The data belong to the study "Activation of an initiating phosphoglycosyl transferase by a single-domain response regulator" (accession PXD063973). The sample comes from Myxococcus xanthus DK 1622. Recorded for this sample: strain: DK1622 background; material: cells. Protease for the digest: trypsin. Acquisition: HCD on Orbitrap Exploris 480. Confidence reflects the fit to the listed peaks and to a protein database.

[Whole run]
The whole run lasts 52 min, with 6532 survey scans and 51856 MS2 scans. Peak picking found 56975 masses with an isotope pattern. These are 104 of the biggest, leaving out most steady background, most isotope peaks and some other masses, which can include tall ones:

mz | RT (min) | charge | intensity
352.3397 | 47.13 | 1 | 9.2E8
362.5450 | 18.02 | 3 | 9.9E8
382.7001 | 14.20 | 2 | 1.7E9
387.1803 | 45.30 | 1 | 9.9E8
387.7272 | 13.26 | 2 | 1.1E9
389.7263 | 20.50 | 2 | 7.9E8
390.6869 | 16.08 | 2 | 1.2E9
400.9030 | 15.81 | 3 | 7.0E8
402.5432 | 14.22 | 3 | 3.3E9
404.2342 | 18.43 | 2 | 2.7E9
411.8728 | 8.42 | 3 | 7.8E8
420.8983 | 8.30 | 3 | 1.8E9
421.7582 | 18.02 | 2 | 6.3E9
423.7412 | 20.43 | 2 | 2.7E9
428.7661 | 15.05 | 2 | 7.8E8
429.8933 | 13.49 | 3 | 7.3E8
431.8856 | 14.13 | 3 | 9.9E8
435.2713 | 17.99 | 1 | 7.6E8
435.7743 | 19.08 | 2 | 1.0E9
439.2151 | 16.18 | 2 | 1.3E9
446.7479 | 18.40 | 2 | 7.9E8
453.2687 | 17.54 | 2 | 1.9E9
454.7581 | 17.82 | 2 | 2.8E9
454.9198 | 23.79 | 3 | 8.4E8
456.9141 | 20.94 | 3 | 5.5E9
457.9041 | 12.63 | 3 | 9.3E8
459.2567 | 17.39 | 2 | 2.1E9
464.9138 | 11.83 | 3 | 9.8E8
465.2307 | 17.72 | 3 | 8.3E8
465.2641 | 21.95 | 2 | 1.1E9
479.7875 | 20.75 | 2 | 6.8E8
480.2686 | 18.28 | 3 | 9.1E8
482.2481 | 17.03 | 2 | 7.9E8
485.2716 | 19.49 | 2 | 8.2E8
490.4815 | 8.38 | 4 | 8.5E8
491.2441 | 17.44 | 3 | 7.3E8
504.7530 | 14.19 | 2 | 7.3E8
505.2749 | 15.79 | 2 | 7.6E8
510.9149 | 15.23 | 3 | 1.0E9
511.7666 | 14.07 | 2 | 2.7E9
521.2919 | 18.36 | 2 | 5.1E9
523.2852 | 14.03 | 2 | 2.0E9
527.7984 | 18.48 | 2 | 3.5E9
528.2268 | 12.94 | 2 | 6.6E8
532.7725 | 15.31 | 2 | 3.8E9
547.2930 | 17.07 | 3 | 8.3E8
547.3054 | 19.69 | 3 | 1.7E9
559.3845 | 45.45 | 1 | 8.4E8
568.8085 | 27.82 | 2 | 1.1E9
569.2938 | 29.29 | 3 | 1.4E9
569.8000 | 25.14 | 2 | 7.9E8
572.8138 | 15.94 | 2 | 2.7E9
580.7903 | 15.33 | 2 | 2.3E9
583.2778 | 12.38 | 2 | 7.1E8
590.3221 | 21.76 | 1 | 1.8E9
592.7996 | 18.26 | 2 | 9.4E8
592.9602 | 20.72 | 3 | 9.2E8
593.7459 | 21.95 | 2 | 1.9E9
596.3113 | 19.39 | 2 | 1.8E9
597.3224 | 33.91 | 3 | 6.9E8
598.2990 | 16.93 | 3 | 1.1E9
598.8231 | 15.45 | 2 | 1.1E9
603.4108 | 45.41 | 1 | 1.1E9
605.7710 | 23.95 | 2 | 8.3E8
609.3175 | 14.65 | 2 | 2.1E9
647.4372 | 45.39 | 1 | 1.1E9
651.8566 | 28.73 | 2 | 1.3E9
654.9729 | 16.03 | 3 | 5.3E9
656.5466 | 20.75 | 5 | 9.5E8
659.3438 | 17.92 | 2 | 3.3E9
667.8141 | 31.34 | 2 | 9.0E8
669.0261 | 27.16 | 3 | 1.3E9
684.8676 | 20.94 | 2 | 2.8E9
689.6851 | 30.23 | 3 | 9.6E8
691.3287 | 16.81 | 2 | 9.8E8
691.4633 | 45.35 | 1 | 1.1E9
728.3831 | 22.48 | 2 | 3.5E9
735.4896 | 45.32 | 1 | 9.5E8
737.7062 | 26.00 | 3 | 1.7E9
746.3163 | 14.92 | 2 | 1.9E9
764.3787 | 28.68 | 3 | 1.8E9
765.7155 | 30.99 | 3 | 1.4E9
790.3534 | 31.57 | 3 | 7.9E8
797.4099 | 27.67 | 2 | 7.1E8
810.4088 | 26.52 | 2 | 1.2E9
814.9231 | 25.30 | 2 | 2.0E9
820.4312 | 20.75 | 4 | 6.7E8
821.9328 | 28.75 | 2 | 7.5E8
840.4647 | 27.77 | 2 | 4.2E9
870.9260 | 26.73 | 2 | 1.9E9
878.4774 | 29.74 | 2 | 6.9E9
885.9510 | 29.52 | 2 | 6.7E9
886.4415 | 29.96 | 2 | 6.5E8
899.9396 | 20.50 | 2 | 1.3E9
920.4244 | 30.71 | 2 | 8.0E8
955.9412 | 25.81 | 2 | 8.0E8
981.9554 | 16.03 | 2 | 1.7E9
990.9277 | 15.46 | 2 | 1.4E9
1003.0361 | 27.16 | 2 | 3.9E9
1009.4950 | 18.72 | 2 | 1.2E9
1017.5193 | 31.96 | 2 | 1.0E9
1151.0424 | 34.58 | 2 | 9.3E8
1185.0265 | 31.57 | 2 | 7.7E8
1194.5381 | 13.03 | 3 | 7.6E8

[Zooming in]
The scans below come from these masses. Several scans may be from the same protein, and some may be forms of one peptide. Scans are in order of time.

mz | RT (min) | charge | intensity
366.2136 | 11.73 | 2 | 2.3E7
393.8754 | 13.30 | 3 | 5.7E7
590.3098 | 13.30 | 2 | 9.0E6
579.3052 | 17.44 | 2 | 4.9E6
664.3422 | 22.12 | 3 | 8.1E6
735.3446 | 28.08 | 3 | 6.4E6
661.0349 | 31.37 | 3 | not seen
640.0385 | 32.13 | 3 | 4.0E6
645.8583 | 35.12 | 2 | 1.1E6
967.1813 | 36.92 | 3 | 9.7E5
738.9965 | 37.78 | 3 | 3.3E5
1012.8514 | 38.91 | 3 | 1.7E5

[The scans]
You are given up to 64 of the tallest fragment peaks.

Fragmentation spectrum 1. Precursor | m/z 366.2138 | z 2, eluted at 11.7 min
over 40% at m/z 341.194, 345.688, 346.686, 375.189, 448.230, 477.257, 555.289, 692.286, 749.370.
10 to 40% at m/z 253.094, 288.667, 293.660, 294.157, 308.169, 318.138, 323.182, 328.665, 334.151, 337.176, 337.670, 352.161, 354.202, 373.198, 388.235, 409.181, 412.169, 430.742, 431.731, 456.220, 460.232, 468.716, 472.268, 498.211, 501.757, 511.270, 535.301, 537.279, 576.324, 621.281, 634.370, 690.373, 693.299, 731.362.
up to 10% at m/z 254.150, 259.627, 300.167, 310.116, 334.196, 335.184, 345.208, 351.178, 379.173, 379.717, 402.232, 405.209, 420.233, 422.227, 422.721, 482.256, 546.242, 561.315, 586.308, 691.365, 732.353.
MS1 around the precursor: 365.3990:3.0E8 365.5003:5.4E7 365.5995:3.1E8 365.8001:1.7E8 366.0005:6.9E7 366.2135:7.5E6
Likeliest peptide: no peptide assigned
Seems to contain ions of: NKPHVNIGTIGHVDHGK, charge 5, m/z 365.40; its peaks: y(3) 341.19, y(4) 456.22, b(4) 477.26, y(5) 555.29, b(5) 576.32, y(7) 749.37

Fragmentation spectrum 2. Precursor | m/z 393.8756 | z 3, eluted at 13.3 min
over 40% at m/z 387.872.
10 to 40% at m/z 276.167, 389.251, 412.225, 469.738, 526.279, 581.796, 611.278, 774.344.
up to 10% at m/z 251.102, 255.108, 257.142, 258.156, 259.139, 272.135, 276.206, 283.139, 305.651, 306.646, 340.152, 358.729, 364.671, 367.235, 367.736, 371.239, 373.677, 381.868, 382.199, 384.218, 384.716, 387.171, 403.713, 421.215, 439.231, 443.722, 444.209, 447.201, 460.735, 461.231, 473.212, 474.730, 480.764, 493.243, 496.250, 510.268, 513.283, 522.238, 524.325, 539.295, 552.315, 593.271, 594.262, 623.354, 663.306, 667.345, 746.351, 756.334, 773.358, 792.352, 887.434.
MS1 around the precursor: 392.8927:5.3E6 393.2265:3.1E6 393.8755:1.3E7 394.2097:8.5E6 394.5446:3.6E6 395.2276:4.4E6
Likeliest peptide: QLDRDYITR
Confidence in the match: near certain
Source protein: Uncharacterized AAA domain-containing protein ycf46 (MXAN_5695, Q1D0J0)
Interpreted peaks: [(257.14, "b(4)^2"), (258.16, "y(2)-H2O"), (259.14, "y(2)-NH3"), (272.14, "int. DR"), (276.17, "y(2)"), (305.65, "b(5)-H2O^2"), (340.15, "b(3)-NH3"), (371.24, "y(3)-H2O"), (387.87, "parent-H2O^3"), (389.25, "y(3)"), (403.71, "y(6)-NH3^2"), (412.23, "y(6)^2"), (443.72, "b(7)-H2O^2"), (460.74, "y(7)-H2O^2"), (469.74, "y(7)^2"), (496.25, "b(4)-NH3"), (513.28, "b(4)"), (526.28, "y(8)^2"), (552.32, "y(4)"), (611.28, "b(5)-NH3"), (667.35, "y(5)"), (773.36, "b(6)-H2O"), (774.34, "b(6)-NH3"), (887.43, "b(7)-NH3")]

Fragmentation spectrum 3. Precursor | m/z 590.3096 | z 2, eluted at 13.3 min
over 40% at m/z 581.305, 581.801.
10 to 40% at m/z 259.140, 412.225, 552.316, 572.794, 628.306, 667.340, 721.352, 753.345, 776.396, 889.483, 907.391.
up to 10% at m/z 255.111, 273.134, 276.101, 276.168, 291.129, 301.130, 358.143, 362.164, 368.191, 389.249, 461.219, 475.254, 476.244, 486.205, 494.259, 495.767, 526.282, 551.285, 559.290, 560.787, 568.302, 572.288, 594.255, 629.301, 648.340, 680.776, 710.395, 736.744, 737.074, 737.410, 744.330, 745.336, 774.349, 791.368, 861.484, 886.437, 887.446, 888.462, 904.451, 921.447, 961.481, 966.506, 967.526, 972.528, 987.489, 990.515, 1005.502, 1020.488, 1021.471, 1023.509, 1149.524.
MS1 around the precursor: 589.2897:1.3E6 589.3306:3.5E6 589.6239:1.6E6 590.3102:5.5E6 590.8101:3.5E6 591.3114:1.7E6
The same neutral mass as scan 2, in a different charge state and at about the same time. The peaks in common include scan 2's y(2), y(3), y(4), y(5), y(6)^2 and y(8)^2.
Likeliest peptide: QLDRDYITR
Confidence in the match: near certain
Source protein: Uncharacterized AAA domain-containing protein ycf46 (MXAN_5695, Q1D0J0)
Interpreted peaks: [(259.14, "y(2)-NH3"), (276.17, "y(2)"), (389.25, "y(3)"), (412.23, "y(6)^2"), (461.22, "y(7)-NH3^2"), (526.28, "y(8)^2"), (552.32, "y(4)"), (581.31, "parent-H2O^2"), (581.80, "parent-NH3^2"), (628.31, "b(5)"), (667.34, "y(5)"), (774.35, "b(6)-NH3"), (791.37, "b(6)"), (886.44, "b(7)-H2O"), (887.45, "b(7)-H2O+i"), (904.45, "b(7)"), (921.45, "y(7)-NH3"), (987.49, "b(8)-H2O"), (1005.50, "b(8)")]

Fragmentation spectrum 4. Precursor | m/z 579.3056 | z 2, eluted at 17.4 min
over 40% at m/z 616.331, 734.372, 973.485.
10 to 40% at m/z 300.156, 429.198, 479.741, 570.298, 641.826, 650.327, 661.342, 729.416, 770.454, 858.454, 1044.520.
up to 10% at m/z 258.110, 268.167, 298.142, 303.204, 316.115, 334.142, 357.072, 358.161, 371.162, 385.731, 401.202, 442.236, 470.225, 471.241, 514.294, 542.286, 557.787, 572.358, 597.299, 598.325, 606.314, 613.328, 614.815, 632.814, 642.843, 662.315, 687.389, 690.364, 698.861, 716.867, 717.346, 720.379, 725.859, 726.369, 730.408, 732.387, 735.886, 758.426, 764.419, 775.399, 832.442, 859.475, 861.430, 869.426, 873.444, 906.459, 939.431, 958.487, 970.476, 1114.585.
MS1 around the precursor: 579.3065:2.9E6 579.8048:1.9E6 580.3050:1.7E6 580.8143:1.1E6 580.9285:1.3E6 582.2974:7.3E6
Likeliest peptide: LADEIPSEGVK
Confidence in the match: near certain
Source protein: Penicillin-binding protein 1A (MXAN_5911, Q1CZX5)
Interpreted peaks: [(300.16, "b(3)"), (303.20, "y(3)"), (316.12, "int. ADE"), (358.16, "int. DEI"), (401.20, "a(4)"), (429.20, "b(4)"), (470.23, "int. PSEGV"), (542.29, "b(5)"), (570.30, "parent-H2O^2"), (598.33, "y(6)-H2O"), (616.33, "y(6)"), (726.37, "b(7)"), (729.42, "y(7)"), (858.45, "y(8)"), (973.49, "y(9)"), (1044.52, "y(10)")]

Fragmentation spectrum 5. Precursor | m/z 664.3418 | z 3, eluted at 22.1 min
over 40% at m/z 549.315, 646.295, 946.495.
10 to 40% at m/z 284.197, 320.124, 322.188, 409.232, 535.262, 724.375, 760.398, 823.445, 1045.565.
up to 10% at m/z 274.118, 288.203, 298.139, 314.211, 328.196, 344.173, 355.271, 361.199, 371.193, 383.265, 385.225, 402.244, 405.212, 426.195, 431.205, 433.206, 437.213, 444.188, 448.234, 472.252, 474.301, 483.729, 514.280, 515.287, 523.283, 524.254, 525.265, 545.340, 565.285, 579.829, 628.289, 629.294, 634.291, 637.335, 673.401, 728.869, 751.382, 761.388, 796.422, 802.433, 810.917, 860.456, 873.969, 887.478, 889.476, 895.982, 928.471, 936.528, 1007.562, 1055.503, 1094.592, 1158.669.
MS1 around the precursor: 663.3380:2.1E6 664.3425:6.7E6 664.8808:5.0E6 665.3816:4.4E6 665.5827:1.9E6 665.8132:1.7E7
Likeliest peptide: LEQTPEAQSALVSIDPHR
Confidence in the match: near certain
Source protein: Penicillin-binding protein 1A (MXAN_5911, Q1CZX5)
Interpreted peaks: [(371.19, "b(3)"), (409.23, "y(3)"), (524.25, "y(4)"), (637.34, "y(5)"), (724.38, "y(6)"), (751.38, "y(14)-H2O^2"), (760.40, "y(14)^2"), (810.92, "y(15)^2"), (823.45, "y(7)"), (936.53, "y(8)"), (1007.56, "y(9)"), (1055.50, "b(10)"), (1094.59, "y(10)")]
Likely interfering peptide: VAIVGSEQASVLR, charge 2, m/z 664.88; its peaks: b(3) 284.20, y(2) 288.20, b(4) 383.27, y(4) 474.30, y(5) 545.34, y(6) 673.40, y(8) 889.48, y(9) 946.50, y(10) 1045.57

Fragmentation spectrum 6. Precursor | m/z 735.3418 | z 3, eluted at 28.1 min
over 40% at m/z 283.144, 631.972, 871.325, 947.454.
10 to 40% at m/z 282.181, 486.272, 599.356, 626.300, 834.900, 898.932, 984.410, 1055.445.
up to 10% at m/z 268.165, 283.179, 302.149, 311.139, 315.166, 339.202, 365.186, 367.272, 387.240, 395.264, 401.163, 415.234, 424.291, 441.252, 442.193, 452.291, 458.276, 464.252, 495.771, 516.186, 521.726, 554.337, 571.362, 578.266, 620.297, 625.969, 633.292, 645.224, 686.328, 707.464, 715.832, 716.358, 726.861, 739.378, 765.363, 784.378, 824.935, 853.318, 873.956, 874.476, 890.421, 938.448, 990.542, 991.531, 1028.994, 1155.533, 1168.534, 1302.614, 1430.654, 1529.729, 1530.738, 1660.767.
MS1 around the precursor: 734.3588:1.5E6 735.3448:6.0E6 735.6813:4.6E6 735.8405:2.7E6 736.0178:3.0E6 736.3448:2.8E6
Likeliest peptide: FYPQTDAERDELFQVMSK
Confidence in the match: very likely
Source protein: Uncharacterized AAA domain-containing protein ycf46 (MXAN_5695, Q1D0J0)
Interpreted peaks: [(283.14, "a(2)"), (311.14, "b(2)"), (365.19, "y(3)"), (442.19, "int. PQTD"), (464.25, "y(4)"), (631.97, "y(16)^3"), (686.33, "y(17)^3"), (726.86, "y(12)^2"), (739.38, "y(6)"), (784.38, "y(13)^2"), (834.90, "y(14)^2"), (890.42, "y(15)-NH3^2"), (898.93, "y(15)^2"), (938.45, "y(16)-H2O^2"), (947.45, "y(16)^2"), (1028.99, "y(17)^2")]

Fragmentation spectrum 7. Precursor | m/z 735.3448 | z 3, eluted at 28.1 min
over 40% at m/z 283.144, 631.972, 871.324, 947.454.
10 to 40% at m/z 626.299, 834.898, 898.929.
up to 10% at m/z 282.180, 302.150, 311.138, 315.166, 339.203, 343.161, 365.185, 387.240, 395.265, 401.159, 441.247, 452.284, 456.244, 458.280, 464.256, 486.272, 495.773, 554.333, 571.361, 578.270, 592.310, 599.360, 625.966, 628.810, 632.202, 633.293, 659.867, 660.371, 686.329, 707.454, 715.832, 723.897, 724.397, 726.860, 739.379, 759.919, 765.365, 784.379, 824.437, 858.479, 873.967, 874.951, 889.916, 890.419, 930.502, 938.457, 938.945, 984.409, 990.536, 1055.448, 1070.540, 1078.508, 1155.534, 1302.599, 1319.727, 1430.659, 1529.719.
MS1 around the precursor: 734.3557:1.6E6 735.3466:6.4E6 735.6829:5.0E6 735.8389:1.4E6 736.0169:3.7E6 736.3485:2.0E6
The same precursor as scan 6 and at about the same time. Recurring here: that scan's y(6), y(12)^2, y(13)^2, y(14)^2, y(15)^2, y(16)^2, y(16)^3 and y(17)^3.
Likeliest peptide: FYPQTDAERDELFQVMSK
Confidence in the match: very likely
Source protein: Uncharacterized AAA domain-containing protein ycf46 (MXAN_5695, Q1D0J0)
Interpreted peaks: [(283.14, "a(2)"), (311.14, "b(2)"), (365.19, "y(3)"), (464.26, "y(4)"), (592.31, "y(5)"), (631.97, "y(16)^3"), (686.33, "y(17)^3"), (726.86, "y(12)^2"), (739.38, "y(6)"), (784.38, "y(13)^2"), (834.90, "y(14)^2"), (889.92, "y(15)-H2O^2"), (890.42, "y(15)-NH3^2"), (898.93, "y(15)^2"), (938.95, "y(16)-NH3^2"), (947.45, "y(16)^2")]

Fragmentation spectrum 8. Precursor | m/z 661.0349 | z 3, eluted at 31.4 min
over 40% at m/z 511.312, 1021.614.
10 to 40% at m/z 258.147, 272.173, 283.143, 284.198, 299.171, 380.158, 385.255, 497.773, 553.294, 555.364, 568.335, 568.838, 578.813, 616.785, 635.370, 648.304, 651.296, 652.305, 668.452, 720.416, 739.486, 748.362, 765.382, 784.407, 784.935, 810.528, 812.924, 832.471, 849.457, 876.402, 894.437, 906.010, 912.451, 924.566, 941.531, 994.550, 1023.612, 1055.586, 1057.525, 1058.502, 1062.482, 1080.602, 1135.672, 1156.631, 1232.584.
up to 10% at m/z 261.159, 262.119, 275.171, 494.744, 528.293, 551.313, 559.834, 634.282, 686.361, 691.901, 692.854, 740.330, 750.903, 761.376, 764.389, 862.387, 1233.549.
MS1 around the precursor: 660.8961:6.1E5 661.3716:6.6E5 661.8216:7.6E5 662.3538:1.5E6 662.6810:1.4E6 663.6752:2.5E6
Likeliest peptide: unidentified
Seems to contain ions of: ALNPNAALGLIPR, charge 2, m/z 660.39; its peaks: y(2) 272.17, b(3) 299.17, y(3) 385.26, y(5) 555.36, y(7) 739.49, y(9) 924.57, y(10) 1021.61

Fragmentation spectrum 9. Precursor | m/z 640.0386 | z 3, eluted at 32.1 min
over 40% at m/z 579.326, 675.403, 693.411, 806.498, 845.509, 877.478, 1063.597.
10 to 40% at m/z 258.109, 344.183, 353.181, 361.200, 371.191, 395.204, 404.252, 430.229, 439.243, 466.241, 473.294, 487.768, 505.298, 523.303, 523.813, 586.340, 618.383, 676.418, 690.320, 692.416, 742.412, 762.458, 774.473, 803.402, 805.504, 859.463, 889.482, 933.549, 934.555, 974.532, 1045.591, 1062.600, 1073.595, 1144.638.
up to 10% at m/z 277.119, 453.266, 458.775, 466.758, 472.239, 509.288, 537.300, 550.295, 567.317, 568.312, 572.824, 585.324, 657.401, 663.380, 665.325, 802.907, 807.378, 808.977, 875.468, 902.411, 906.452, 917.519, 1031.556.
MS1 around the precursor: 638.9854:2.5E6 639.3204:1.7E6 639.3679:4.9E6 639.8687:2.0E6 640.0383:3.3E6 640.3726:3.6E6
Likeliest peptide: LVELHAVDPVAVGLTSLGK
Confidence in the match: near certain
Source protein: Phosphotransferase enzyme family protein (MXAN_5897, Q1CZY9)
Interpreted peaks: [(404.25, "y(4)"), (439.24, "b(8)^2"), (487.77, "b(9)^2"), (505.30, "y(5)"), (537.30, "b(10)^2"), (572.82, "b(11)^2"), (618.38, "y(6)"), (663.38, "b(6)"), (675.40, "y(7)"), (762.46, "b(7)"), (774.47, "y(8)"), (845.51, "y(9)"), (859.46, "b(8)-H2O"), (877.48, "b(8)"), (974.53, "b(9)"), (1073.60, "b(10)"), (1144.64, "b(11)")]
Likely interfering peptide: TIEQLILAGYR, charge 2, m/z 638.86; its peaks: b(3) 344.18, y(3) 395.20, y(4) 466.24, b(4) 472.24, y(5) 579.33, b(5) 585.32, y(8) 933.55, y(9) 1062.60

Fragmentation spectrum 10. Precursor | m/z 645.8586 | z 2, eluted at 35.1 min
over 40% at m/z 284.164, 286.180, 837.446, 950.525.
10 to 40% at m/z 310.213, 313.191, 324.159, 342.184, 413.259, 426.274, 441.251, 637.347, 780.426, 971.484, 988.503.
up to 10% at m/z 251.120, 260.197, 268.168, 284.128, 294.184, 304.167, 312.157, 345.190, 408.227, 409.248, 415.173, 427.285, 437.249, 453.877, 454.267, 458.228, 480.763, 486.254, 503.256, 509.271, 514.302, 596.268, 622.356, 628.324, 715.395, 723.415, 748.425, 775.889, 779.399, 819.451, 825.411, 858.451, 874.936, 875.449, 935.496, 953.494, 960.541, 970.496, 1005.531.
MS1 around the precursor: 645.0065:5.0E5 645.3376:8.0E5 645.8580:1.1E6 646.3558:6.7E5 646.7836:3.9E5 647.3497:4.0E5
Likeliest peptide: unidentified

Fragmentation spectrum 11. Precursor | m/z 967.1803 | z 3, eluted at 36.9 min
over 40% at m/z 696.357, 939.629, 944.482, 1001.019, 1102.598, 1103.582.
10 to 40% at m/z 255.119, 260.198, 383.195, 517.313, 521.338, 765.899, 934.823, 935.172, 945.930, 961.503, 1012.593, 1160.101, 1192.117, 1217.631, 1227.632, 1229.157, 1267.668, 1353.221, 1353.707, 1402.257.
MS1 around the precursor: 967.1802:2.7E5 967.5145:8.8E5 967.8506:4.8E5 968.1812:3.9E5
Likeliest peptide: PPTATIDPAGAVRPGEELDLPAVDAWLK
Confidence in the match: very likely
Source protein: Phosphotransferase enzyme family protein (MXAN_5897, Q1CZY9)
Interpreted peaks: [(260.20, "y(2)"), (383.20, "int. PAVD"), (517.31, "y(4)"), (696.36, "b(7)"), (765.90, "b(16)^2"), (944.48, "b(19)^2"), (961.50, "parent-NH3^3"), (1001.02, "b(20)^2"), (1012.59, "y(9)"), (1102.60, "y(21)^2"), (1160.10, "y(22)^2"), (1192.12, "b(24)^2"), (1227.63, "b(25)^2"), (1353.22, "y(26)^2")]

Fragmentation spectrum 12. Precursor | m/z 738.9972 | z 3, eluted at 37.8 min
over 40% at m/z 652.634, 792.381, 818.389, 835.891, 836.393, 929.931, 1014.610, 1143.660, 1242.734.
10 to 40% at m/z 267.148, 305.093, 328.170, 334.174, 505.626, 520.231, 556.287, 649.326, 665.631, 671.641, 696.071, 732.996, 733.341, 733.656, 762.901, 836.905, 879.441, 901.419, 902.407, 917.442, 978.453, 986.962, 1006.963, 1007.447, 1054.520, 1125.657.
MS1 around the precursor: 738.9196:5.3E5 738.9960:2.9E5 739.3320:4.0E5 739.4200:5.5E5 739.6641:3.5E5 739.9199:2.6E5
Likeliest peptide: DSGPGMSSEALEHVFDAFYR
Confidence in the match: near certain
Source protein: histidine kinase (MXAN_3290, Q1D784)
Interpreted peaks: [(556.29, "y(4)"), (652.63, "y(17)^3"), (671.64, "y(18)^3"), (733.00, "parent-H2O^3"), (792.38, "y(13)^2"), (818.39, "y(6)"), (835.89, "y(14)^2"), (836.39, "y(14)^2+i"), (901.42, "y(15)^2"), (917.44, "y(7)"), (929.93, "y(16)^2"), (978.45, "y(17)^2"), (1006.96, "y(18)^2"), (1054.52, "y(8)")]

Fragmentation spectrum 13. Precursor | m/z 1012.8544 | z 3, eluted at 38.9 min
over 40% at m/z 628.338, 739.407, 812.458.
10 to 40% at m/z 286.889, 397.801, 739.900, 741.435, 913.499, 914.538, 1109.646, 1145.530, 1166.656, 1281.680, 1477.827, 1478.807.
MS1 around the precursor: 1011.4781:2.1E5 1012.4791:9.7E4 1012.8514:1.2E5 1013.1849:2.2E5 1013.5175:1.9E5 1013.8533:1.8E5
Likeliest peptide: LQPGMDADFVALSVDPVDGPVTALPGAEVR
Confidence in the match: very likely
Source protein: Lipoprotein (MXAN_0659, Q1DEJ6)
Interpreted peaks: [(628.34, "y(6)"), (739.41, "y(15)^2"), (741.44, "y(7)"), (812.46, "y(8)"), (913.50, "y(9)"), (1109.65, "y(11)"), (1145.53, "b(11)"), (1166.66, "y(12)"), (1281.68, "y(13)"), (1477.83, "y(15)")]

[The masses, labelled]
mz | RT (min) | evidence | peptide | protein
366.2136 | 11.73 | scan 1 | unlabelled | -
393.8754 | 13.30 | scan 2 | QLDRDYITR | Uncharacterized AAA domain-containing protein ycf46 (Q1D0J0)
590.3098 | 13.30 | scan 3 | QLDRDYITR | Uncharacterized AAA domain-containing protein ycf46 (Q1D0J0)
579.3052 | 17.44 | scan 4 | LADEIPSEGVK | Penicillin-binding protein 1A (Q1CZX5)
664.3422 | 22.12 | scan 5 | LEQTPEAQSALVSIDPHR | Penicillin-binding protein 1A (Q1CZX5)
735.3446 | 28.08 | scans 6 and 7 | FYPQTDAERDELFQVMSK | Uncharacterized AAA domain-containing protein ycf46 (Q1D0J0)
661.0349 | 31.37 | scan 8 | unlabelled | -
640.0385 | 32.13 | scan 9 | LVELHAVDPVAVGLTSLGK | Phosphotransferase enzyme family protein (Q1CZY9)
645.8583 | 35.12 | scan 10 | unlabelled | -
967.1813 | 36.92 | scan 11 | PPTATIDPAGAVRPGEELDLPAVDAWLK | Phosphotransferase enzyme family protein (Q1CZY9)
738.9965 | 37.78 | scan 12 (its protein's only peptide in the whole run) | DSGPGMSSEALEHVFDAFYR | histidine kinase (Q1D784) (rests on one peptide)
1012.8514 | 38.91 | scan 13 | LQPGMDADFVALSVDPVDGPVTALPGAEVR | Lipoprotein (Q1DEJ6)

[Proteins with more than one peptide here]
- Scans 2, 3, 6 and 7: 2 peptides of Uncharacterized AAA domain-containing protein ycf46 (MXAN_5695, Q1D0J0). These scans cover residues 457-474 and 565-573 of its 585 residues.
- Scans 4 and 5: 2 peptides of Penicillin-binding protein 1A (MXAN_5911, Q1CZX5). These scans cover residues 456-466 and 470-487 of its 843 residues.
- Scans 9 and 11: 2 peptides of Phosphotransferase enzyme family protein (MXAN_5897, Q1CZY9). These scans cover residues 2-29 and 150-168 of its 357 residues.